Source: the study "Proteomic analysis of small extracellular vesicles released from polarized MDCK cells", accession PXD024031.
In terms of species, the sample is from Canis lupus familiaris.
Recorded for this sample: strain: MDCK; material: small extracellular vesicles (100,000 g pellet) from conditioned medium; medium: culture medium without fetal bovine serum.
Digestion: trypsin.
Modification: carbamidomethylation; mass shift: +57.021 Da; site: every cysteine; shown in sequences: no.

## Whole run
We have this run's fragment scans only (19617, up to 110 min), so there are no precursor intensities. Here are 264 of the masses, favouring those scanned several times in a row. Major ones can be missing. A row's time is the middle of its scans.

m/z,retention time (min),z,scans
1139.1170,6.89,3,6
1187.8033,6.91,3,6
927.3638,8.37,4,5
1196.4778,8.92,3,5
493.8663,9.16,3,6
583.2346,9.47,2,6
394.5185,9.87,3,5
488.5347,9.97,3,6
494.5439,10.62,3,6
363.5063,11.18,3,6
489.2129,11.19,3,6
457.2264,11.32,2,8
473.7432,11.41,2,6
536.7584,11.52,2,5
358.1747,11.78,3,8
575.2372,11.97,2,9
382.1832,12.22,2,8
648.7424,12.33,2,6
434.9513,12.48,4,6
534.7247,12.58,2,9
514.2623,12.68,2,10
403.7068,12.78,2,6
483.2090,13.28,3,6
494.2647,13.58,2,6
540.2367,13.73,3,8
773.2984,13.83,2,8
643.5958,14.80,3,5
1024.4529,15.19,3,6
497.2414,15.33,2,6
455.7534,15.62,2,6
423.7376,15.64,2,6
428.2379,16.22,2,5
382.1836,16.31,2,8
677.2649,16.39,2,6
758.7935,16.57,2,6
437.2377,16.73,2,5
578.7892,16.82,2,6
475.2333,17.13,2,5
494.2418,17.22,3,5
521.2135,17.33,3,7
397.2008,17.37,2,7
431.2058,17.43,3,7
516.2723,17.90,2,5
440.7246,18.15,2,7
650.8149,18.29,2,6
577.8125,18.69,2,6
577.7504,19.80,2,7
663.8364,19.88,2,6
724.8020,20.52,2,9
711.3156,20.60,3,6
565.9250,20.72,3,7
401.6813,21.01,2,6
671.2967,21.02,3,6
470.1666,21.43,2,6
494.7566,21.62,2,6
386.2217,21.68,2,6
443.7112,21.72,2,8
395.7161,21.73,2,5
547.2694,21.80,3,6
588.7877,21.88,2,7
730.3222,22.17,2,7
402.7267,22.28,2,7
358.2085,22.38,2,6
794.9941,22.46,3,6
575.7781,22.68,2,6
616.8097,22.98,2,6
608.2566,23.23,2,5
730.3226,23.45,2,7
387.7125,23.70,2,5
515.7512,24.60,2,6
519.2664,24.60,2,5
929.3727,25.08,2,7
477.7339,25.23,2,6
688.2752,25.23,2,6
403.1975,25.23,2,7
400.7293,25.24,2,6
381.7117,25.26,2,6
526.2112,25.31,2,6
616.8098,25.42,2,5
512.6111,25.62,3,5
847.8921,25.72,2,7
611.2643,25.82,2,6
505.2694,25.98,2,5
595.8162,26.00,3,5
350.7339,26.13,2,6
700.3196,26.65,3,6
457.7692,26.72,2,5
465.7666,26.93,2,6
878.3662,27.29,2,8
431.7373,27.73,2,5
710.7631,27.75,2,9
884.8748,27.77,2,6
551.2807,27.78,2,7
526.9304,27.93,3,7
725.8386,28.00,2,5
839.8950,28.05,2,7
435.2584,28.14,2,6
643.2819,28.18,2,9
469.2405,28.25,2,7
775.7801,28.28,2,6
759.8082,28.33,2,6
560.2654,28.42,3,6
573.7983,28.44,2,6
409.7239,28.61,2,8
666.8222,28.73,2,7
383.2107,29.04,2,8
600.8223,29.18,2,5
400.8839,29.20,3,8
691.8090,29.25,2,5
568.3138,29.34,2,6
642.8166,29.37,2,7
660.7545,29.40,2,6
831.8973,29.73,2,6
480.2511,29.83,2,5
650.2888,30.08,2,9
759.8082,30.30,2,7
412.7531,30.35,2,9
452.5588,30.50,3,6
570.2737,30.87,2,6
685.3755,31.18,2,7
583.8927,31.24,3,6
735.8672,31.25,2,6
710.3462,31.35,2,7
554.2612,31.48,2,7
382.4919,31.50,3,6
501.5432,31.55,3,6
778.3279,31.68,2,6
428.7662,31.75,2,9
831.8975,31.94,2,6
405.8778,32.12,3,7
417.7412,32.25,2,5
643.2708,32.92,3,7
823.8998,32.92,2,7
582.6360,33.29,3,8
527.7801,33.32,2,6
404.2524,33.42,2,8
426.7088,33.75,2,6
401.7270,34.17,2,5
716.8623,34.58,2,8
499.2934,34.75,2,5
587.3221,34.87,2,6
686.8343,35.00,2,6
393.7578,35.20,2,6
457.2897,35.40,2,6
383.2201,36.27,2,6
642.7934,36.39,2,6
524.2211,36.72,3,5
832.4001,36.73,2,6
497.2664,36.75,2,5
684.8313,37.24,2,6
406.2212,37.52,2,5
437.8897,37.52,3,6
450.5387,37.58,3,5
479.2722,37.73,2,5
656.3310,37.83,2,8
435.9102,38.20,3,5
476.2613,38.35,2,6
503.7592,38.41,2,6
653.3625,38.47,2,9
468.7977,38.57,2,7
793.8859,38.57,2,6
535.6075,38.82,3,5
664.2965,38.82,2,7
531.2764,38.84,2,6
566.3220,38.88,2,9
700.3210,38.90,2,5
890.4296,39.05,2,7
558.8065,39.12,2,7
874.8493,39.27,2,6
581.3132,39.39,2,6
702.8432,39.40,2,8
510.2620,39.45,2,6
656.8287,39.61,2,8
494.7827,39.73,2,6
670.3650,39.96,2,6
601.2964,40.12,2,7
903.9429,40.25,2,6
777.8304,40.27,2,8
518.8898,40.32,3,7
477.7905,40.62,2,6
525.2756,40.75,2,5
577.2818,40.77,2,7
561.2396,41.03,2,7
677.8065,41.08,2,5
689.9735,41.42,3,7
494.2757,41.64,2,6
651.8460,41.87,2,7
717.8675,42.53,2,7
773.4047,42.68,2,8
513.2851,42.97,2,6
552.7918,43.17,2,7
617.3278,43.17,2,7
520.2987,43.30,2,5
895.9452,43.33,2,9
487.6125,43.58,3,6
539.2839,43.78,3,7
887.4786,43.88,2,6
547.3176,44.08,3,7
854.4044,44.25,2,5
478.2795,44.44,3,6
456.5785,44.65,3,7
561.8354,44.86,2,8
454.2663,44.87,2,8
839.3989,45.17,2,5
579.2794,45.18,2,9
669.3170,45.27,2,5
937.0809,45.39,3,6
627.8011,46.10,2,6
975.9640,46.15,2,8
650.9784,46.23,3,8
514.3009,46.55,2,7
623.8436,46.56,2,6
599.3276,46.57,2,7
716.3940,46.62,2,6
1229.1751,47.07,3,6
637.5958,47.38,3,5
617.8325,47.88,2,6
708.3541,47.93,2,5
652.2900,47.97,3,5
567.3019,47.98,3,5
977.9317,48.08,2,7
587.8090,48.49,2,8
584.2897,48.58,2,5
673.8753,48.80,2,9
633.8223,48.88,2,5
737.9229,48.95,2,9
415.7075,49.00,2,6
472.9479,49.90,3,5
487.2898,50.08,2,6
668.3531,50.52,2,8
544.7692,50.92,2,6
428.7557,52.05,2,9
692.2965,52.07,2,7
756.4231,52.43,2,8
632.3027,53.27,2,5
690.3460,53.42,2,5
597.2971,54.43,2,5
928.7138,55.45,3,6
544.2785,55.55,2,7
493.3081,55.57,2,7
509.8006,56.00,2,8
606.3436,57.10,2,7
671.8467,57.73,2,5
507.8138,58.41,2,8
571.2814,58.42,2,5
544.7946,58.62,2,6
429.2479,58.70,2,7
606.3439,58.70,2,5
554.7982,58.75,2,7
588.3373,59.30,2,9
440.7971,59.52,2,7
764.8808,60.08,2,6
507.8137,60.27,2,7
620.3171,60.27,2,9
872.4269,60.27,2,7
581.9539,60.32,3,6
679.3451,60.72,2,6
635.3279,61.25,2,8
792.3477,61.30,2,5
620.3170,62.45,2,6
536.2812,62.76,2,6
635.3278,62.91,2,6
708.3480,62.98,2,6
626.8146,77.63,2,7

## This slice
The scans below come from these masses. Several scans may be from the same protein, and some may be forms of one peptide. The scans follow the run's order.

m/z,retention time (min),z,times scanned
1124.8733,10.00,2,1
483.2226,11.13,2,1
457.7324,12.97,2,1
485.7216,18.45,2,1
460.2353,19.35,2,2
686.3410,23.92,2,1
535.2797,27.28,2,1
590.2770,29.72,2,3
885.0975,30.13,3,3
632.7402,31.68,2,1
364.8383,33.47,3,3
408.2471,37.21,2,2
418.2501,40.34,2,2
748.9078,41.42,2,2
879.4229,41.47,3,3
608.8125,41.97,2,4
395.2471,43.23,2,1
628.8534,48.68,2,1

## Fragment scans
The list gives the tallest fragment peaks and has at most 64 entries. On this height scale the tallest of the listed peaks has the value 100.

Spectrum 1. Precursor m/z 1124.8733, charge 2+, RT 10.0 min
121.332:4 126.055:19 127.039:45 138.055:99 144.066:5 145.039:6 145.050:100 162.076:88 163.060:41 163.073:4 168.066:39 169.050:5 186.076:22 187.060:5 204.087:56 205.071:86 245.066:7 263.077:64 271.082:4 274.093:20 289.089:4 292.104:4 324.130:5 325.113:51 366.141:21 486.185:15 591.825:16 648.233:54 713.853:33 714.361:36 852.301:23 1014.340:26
Assignment: no confident match

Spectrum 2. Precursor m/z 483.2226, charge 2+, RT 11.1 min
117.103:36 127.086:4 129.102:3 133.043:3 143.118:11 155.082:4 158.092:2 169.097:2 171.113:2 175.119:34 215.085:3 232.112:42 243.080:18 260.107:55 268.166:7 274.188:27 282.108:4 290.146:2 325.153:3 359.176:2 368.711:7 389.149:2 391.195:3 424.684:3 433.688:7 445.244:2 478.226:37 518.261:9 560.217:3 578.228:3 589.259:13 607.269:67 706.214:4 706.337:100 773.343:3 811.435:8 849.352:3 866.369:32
Assignment: VCVESTDR
Confidence in the match: 0.99
Also possible: none close
Protein: Proprotein convertase subtilisin/kexin type 5 (PCSK5, A0A8I3N6N9)
Fragment annotation: y_1+ 175.119, y_2+ 290.146, y_3+ 391.195, y_4+ 478.226, y_5+ 607.269, y_6+ 706.337, y_7+ 866.369, y_7++ 433.688, b_2+ 260.107, b_3+ 359.176, y_1-NH3+ 158.092, y_5-H2O+ 589.259, y_7-H2O++ 424.684, a_2+ 232.112, int CVE 389.149, Imm-C(cam) 133.043

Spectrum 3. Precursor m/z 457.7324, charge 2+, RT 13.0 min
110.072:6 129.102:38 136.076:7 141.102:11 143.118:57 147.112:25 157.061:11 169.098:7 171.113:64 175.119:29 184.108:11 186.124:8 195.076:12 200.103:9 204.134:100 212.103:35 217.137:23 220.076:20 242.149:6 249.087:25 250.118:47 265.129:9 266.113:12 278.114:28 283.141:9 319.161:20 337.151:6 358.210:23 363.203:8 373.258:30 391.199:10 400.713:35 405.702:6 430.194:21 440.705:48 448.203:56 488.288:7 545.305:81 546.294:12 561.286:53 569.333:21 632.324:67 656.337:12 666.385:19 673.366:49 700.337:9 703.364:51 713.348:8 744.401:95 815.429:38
Assignment: NPAALEDGK
Confidence in the match: 0.99
Also possible: none close
Protein: Cadherin-6 (A0A8C0NRM5)
Fragment annotation: y_1+ 147.112, y_2+ 204.134, y_3+ 319.161, y_4+ 448.203, y_5+ 561.286, y_6+ 632.324, y_7+ 703.364, y_8++ 400.713, b_2+ 212.103, b_3+ 283.141, y_1-H2O+ 129.102, y_2-H2O+ 186.124, y_4-H2O+ 430.194, b_2-NH3+ 195.076, b_3-H2O+ 265.129, b_3-NH3+ 266.113, b_4-NH3+ 337.151, a_2+ 184.108

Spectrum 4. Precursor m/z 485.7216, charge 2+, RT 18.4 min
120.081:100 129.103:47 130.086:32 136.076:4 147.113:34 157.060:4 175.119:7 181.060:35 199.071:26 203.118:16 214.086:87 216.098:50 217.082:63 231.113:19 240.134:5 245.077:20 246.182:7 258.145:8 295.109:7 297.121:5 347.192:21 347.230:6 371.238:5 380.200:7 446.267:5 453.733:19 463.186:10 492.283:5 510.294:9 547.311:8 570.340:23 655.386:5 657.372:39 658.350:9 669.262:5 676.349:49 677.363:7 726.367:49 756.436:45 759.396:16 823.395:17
Assignment: DESEYTVK
Confidence in the match: 0.90
Also possible: none close
Protein: Disintegrin and metalloproteinase domain-containing protein 17 (A0A8C0M8K6)
Fragment annotation: y_1+ 147.113, y_2+ 246.182, y_3+ 347.230, y_4+ 510.294, y_6+ 726.367, b_2+ 245.077, y_1-H2O+ 129.103, y_1-NH3+ 130.086, y_4-H2O+ 492.283, a_2+ 217.082, Imm-Y 136.076

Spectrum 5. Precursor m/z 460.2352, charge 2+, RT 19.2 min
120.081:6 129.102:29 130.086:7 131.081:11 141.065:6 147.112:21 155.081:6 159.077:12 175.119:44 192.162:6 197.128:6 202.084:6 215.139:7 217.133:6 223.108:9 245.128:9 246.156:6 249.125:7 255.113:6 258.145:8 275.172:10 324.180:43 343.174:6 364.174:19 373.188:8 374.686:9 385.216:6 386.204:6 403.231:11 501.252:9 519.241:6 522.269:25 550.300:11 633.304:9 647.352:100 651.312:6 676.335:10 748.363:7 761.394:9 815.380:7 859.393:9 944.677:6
Assignment: ASNPFQQK
Confidence in the match: 0.99
Also possible: none close
Protein: Protein tweety homolog (A0A8C0MTF9)
Fragment annotation: y_1+ 147.112, y_2+ 275.172, y_3+ 403.231, y_4+ 550.300, y_5+ 647.352, y_5++ 324.180, y_6+ 761.394, b_2+ 159.077, y_1-H2O+ 129.102, y_1-NH3+ 130.086, y_2-NH3+ 258.145, y_3-NH3+ 386.204, b_2-H2O+ 141.065, a_2+ 131.081, a_3+ 245.128, int SN 202.084, int PFQ 373.188, Imm-F 120.081

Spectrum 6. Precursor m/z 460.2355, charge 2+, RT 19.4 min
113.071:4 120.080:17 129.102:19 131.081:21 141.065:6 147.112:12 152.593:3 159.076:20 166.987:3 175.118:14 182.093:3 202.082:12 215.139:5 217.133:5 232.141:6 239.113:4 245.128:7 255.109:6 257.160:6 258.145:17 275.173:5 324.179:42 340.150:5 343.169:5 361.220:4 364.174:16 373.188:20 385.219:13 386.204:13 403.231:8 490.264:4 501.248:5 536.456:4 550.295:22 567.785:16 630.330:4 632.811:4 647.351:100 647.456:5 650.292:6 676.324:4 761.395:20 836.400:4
Same precursor as scan 5 and at about the same time. The peaks in common include scan 5's b_2+, y_1+, y_2+, y_3+, y_4+, y_5+, y_5++ and y_6+.
Assignment: ASNPFQQK
Confidence in the match: 0.99
Also possible: none close
Protein: Protein tweety homolog (A0A8C0MTF9)
Fragment annotation: y_1+ 147.112, y_2+ 275.173, y_3+ 403.231, y_4+ 550.295, y_5+ 647.351, y_5++ 324.179, y_6+ 761.395, b_2+ 159.076, y_1-H2O+ 129.102, y_2-H2O+ 257.160, y_2-NH3+ 258.145, y_3-H2O+ 385.219, y_3-NH3+ 386.204, y_5-NH3+ 630.330, b_2-H2O+ 141.065, b_3-H2O+ 255.109, a_2+ 131.081, a_3+ 245.128, int SN 202.082, int PFQ 373.188, int PFQQ 501.248, Imm-F 120.080

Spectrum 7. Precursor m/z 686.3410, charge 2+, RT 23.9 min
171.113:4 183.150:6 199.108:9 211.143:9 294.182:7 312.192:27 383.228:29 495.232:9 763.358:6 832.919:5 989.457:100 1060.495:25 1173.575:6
Assignment: TPLAPEEETQTR
Confidence in the match: 0.90
Also possible: none close
Protein: Choline/ethanolamine transporter FLVCR1 (A0A8C0RDU8)
Fragment annotation: y_6+ 763.358, y_8+ 989.457, y_8++ 495.232, y_9+ 1060.495, y_10+ 1173.575, b_2+ 199.108, b_3+ 312.192, b_4+ 383.228, b_3-H2O+ 294.182, a_2+ 171.113, int PL-CO 183.150, int PL 211.143

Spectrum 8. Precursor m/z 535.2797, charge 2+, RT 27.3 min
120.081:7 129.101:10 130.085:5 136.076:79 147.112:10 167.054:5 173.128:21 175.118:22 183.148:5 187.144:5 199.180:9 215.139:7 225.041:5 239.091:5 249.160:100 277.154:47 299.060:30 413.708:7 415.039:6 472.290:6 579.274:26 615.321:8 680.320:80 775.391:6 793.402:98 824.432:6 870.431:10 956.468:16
Assignment: LYLTSSTER
Confidence in the match: 0.99
Also possible: none close
Protein: Disintegrin and metalloproteinase domain-containing protein 17 (A0A8C0M8K6)
Fragment annotation: y_1+ 175.118, y_5+ 579.274, y_6+ 680.320, y_7+ 793.402, y_8+ 956.468, b_2+ 277.154, y_7-H2O+ 775.391, a_2+ 249.160, int LT-CO 187.144, int LT 215.139, Imm-Y 136.076

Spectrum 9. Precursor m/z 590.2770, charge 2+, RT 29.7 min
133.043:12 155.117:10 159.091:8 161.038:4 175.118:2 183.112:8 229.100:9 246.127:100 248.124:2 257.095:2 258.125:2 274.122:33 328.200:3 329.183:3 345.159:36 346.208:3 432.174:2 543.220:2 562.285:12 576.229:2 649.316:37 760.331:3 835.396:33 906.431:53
Assignment: CLAWSSEQAK
Confidence in the match: 0.99
Also possible: none close
Protein: Prothrombin (F2, P00735, Bos taurus), a common contaminant
Fragment annotation: y_3+ 346.208, y_5+ 562.285, y_6+ 649.316, y_7+ 835.396, y_8+ 906.431, b_2+ 274.122, b_3+ 345.159, y_3-H2O+ 328.200, y_3-NH3+ 329.183, a_1+ 133.043, a_2+ 246.127, int AW 258.125, int SSEQ 432.174, Imm-W 159.091

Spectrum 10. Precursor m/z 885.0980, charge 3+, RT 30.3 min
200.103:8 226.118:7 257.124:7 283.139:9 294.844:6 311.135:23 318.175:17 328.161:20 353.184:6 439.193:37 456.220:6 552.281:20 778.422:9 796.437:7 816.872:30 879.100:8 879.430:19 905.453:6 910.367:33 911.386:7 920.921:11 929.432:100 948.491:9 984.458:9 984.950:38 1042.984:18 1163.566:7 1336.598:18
Assignment: QAQQIVQPQGPAAGGPSKPGCYDNGK
Confidence in the match: 0.90
Also possible: none close
Protein: Fibronectin (FN1, A0A8C0T611)
Fragment annotation: y_3+ 318.175, y_8+ 910.367, y_13+ 1336.598, y_17++ 816.872, y_19++ 929.432, y_21++ 1042.984, y_23++ 1163.566, b_2+ 200.103, b_3+ 328.161, b_4+ 456.220, b_7+ 796.437, y_19-NH3++ 920.921, y_20-H2O++ 984.458, y_20-NH3++ 984.950, b_3-NH3+ 311.135, b_4-NH3+ 439.193, b_5-NH3+ 552.281, b_7-H2O+ 778.422, parent-H2O+++ 879.100, parent-NH3+++ 879.430, int QP 226.118, int QQ 257.124, int PQG 283.139

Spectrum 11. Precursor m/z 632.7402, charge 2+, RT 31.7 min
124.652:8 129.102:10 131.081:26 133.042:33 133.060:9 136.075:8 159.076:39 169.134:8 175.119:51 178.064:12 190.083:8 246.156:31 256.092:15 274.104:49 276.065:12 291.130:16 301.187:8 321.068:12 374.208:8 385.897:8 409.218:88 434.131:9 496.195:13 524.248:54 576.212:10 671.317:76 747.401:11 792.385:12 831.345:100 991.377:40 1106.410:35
Assignment: TGDCCFDYAR
Confidence in the match: 0.99
Also possible: none close
Protein: Somatomedin B and thrombospondin type 1 domain containing (SBSPON, A0A8C0MTQ2)
Fragment annotation: y_1+ 175.119, y_2+ 246.156, y_3+ 409.218, y_4+ 524.248, y_5+ 671.317, y_6+ 831.345, y_7+ 991.377, y_7++ 496.195, y_8+ 1106.410, b_2+ 159.076, b_3+ 274.104, b_4+ 434.131, b_3-H2O+ 256.092, a_2+ 131.081, int DC 276.065, int CC 321.068, Imm-C(cam) 133.042, Imm-Y 136.075

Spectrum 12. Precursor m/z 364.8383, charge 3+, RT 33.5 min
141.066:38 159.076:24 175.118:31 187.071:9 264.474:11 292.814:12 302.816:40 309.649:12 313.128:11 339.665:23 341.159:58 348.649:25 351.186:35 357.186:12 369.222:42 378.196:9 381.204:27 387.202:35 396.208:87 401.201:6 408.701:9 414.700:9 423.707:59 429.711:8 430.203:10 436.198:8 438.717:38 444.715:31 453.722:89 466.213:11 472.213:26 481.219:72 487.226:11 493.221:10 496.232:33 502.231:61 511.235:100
Assignment: no confident match

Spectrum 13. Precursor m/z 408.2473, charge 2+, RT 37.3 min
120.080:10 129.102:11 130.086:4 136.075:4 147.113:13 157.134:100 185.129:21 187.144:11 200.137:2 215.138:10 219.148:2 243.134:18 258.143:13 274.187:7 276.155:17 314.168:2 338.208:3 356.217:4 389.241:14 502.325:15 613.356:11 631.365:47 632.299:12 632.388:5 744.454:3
Assignment: ALELLEK
Confidence in the match: 0.50
Also possible: AIELLEK [0.50]
The I/L forms fit the peaks equally well.
Protein: Rab-interacting lysosomal protein (RILP, A0A8I3NTV2)
Fragment annotation (top candidate): y_1+ 147.113, y_2+ 276.155, y_3+ 389.241, y_4+ 502.325, y_5+ 631.365, y_6+ 744.454, b_2+ 185.129, b_3+ 314.168, y_1-H2O+ 129.102, y_1-NH3+ 130.086, y_2-H2O+ 258.143, y_5-H2O+ 613.356, a_2+ 157.134, int LE-CO 215.138, int LE 243.134, int LEL-H2O 338.208, int LEL 356.217

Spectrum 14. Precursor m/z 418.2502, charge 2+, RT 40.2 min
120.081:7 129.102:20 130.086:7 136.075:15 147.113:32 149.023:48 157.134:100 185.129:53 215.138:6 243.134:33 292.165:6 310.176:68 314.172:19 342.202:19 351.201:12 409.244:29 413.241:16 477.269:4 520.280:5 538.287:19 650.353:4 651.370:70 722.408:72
Assignment: ALIEVYK
Confidence in the match: 0.98
Also possible: none close
Protein: Outer dense fiber of sperm tails 2 like (ODF2L, A0A8C0NN03)
Fragment annotation: y_1+ 147.113, y_2+ 310.176, y_3+ 409.244, y_4+ 538.287, y_5+ 651.370, b_2+ 185.129, y_1-H2O+ 129.102, y_1-NH3+ 130.086, y_2-H2O+ 292.165, y_4-H2O+ 520.280, a_2+ 157.134, int IE-CO 215.138, int IE 243.134, int IEV 342.202, Imm-Y 136.075

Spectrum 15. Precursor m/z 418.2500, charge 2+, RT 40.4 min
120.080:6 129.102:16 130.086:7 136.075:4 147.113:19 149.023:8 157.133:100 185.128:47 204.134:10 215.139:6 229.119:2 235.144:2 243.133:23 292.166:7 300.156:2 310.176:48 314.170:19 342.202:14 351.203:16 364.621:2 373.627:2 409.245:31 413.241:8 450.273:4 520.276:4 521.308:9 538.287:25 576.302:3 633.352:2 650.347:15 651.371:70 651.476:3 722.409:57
The same precursor as scan 14 and at about the same time. Shared peaks include scan 14's b_2+, y_1+, y_2+, y_3+, y_4+ and y_5+.
Assignment: ALIEVYK
Confidence in the match: 0.98
Also possible: none close
Protein: Outer dense fiber of sperm tails 2 like (ODF2L, A0A8C0NN03)
Fragment annotation: y_1+ 147.113, y_2+ 310.176, y_3+ 409.245, y_4+ 538.287, y_5+ 651.371, b_2+ 185.128, y_1-H2O+ 129.102, y_1-NH3+ 130.086, y_2-H2O+ 292.166, y_4-H2O+ 520.276, a_2+ 157.133, int IE-CO 215.139, int EV 229.119, int IE 243.133, int IEV 342.202, Imm-Y 136.075
Apparently also in the isolation window: ALEAVFGK/2 at m/z 417.74, with y_2+ 204.134, b_3+ 314.170, y_3+ 351.203, y_4+ 450.273, y_5+ 521.308, y_6+ 650.347

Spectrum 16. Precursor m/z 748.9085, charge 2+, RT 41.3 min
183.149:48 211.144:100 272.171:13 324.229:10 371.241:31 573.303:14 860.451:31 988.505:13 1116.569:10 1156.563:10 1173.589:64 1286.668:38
Assignment: PLIGQQSTVSDVPR
Confidence in the match: 0.99
Also possible: none close
Protein: Fibronectin (FN1, A0A8C0T611)
Fragment annotation: y_2+ 272.171, y_3+ 371.241, y_5+ 573.303, y_8+ 860.451, y_9+ 988.505, y_10+ 1116.569, y_11+ 1173.589, y_12+ 1286.668, b_2+ 211.144, b_3+ 324.229, y_11-NH3+ 1156.563, a_2+ 183.149

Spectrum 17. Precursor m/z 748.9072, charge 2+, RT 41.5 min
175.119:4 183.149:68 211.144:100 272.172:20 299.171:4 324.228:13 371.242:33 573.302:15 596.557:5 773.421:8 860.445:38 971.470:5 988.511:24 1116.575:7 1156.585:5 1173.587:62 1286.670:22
Same precursor as scan 16 and at about the same time. Shared peaks include that scan's y_2+, y_3+, y_5+, y_8+, y_9+, y_10+, y_11+ and y_12+.
Assignment: PLIGQQSTVSDVPR
Confidence in the match: 0.99
Also possible: none close
Protein: Fibronectin (FN1, A0A8C0T611)
Fragment annotation: y_1+ 175.119, y_2+ 272.172, y_3+ 371.242, y_5+ 573.302, y_7+ 773.421, y_8+ 860.445, y_9+ 988.511, y_10+ 1116.575, y_11+ 1173.587, y_12+ 1286.670, b_2+ 211.144, b_3+ 324.228, y_9-NH3+ 971.470, a_2+ 183.149, int IGQ 299.171

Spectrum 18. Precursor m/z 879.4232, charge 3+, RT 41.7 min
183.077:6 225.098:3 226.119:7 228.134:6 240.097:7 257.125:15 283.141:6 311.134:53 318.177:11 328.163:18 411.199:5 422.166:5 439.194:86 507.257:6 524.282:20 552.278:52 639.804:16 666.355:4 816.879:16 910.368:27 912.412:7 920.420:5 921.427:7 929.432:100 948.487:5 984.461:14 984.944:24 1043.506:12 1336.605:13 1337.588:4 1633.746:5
Compared with scan 10, the neutral mass is about 17.02 Da lighter. Shared peaks include that scan's y_3+, y_8+, y_13+, y_17++ and y_19++. Shifted by that mass: scan 10's b_2+ to 183.077, b_3+ to 311.134, b_4+ to 439.194.
Assignment: [Gln->pyro-Glu]-QAQQIVQPQGPAAGGPSKPGCYDNGK
Confidence in the match: 0.90
Also possible: none close
Protein: Fibronectin (FN1, A0A8C0T611)
Fragment annotation: y_3+ 318.177, y_8+ 910.368, y_13+ 1336.605, y_17++ 816.879, y_19++ 929.432, b_2+ 183.077, b_3+ 311.134, b_4+ 439.194, b_5+ 552.278, y_19-H2O++ 920.420, y_20-H2O++ 984.461, y_20-NH3++ 984.944, b_4-NH3+ 422.166, a_3+ 283.141, a_4+ 411.199, a_5+ 524.282, int QP 226.119, int VQ 228.134, int QQ 257.125, int AQQ 328.163

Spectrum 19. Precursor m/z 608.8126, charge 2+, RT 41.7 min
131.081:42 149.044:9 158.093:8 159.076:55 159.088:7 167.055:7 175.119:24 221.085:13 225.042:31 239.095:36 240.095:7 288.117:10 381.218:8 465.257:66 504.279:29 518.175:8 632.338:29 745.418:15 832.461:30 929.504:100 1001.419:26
Assignment: SAEPSLQSLER
Confidence in the match: 0.99
Also possible: none close
Protein: Protein tweety homolog (A0A8C0MTF9)
Fragment annotation: y_1+ 175.119, y_4+ 504.279, y_5+ 632.338, y_6+ 745.418, y_7+ 832.461, y_8+ 929.504, y_8++ 465.257, b_2+ 159.076, b_3+ 288.117, y_1-NH3+ 158.093, a_2+ 131.081

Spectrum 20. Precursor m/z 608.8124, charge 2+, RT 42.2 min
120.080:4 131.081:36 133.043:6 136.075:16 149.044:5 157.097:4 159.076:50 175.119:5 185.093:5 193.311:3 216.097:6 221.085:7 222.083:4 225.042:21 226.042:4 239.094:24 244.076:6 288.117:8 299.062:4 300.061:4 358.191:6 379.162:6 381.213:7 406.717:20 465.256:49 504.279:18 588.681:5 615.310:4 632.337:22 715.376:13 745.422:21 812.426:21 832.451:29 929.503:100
The same precursor as scan 19. Recurring here: scan 19's b_3+, y_1+, y_4+, y_5+, y_6+, y_7+, y_8+ and y_8++.
Assignment: SAEPSLQSLER
Confidence in the match: 0.99
Also possible: none close
Protein: Protein tweety homolog (A0A8C0MTF9)
Fragment annotation: y_1+ 175.119, y_4+ 504.279, y_5+ 632.337, y_6+ 745.422, y_7+ 832.451, y_8+ 929.503, y_8++ 465.256, b_2+ 159.076, b_3+ 288.117, y_5-NH3+ 615.310, a_2+ 131.081, int PS-CO 157.097, int PS 185.093, int QS 216.097

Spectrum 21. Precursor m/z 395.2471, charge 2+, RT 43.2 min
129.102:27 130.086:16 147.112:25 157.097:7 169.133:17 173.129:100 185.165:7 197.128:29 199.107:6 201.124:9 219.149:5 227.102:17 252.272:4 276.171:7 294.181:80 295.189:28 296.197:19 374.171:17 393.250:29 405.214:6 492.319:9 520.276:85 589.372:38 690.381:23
Assignment: SIPVVFK
Confidence in the match: 0.99
Also possible: none close
Protein: DnaJ heat shock protein family (Hsp40) member B1 (DNAJB1, A0A8C0PGB1)
Fragment annotation: y_1+ 147.112, y_2+ 294.181, y_3+ 393.250, y_4+ 492.319, y_5+ 589.372, y_5++ 295.189, b_2+ 201.124, y_1-H2O+ 129.102, y_1-NH3+ 130.086, y_2-H2O+ 276.171, a_2+ 173.129, int PV-CO 169.133, int PV 197.128, int PVV 296.197

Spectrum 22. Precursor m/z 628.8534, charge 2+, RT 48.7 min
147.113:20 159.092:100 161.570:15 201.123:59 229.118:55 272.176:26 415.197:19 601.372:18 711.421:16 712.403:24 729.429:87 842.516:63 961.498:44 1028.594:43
Assignment: VEWIQQQVVK
Confidence in the match: 0.99
Also possible: none close
Protein: Proprotein convertase subtilisin/kexin type 5 (PCSK5, A0A8I3N6N9)
Fragment annotation: y_1+ 147.113, y_5+ 601.372, y_6+ 729.429, y_7+ 842.516, y_8+ 1028.594, b_2+ 229.118, b_3+ 415.197, y_6-NH3+ 712.403, a_2+ 201.123, Imm-W 159.092

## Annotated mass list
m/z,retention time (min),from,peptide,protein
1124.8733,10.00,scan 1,unassigned,-
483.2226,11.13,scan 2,VCVESTDR,PCSK5
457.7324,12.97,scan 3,NPAALEDGK,Cadherin-6 (A0A8C0NRM5)
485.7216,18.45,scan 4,DESEYTVK,Disintegrin and metalloproteinase domain-containing protein 17 (A0A8C0M8K6)
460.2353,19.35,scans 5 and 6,ASNPFQQK,Protein tweety homolog (A0A8C0MTF9)
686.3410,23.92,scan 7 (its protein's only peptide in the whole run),TPLAPEEETQTR,Choline/ethanolamine transporter FLVCR1 (A0A8C0RDU8) (rests on one peptide)
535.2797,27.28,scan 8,LYLTSSTER,Disintegrin and metalloproteinase domain-containing protein 17 (A0A8C0M8K6)
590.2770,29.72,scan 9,CLAWSSEQAK,"F2 of Bos taurus, a contaminant"
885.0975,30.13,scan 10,QAQQIVQPQGPAAGGPSKPGCYDNGK,FN1
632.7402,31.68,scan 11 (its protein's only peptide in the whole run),TGDCCFDYAR,SBSPON (rests on one peptide)
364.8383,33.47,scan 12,unassigned,-
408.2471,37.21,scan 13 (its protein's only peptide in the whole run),ALELLEK (I or L uncertain),RILP (rests on one peptide)
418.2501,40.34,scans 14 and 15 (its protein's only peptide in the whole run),ALIEVYK,ODF2L (rests on one peptide)
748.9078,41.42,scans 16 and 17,PLIGQQSTVSDVPR,FN1
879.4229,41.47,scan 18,[Gln->pyro-Glu]-QAQQIVQPQGPAAGGPSKPGCYDNGK,FN1
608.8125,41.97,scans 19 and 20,SAEPSLQSLER,Protein tweety homolog (A0A8C0MTF9)
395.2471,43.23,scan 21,SIPVVFK,DNAJB1
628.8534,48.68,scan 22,VEWIQQQVVK,PCSK5

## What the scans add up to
- Scans 2 and 22: 2 peptides of Proprotein convertase subtilisin/kexin type 5 (PCSK5, A0A8I3N6N9). These scans cover residues 276-285 and 643-650 of its 2061 residues.
- Scans 4 and 8: 2 peptides of Disintegrin and metalloproteinase domain-containing protein 17 (A0A8C0M8K6). These scans cover residues 342-350 and 364-371 of its 1088 residues.
- Scans 5, 6, 19 and 20: 2 peptides of Protein tweety homolog (A0A8C0MTF9). These scans cover residues 279-289 and 436-443 of its 657 residues.
- Scans 10, 16, 17 and 18: 2 peptides of Fibronectin (FN1, A0A8C0T611). These scans cover residues 35-60 and 1442-1455 of its 2609 residues.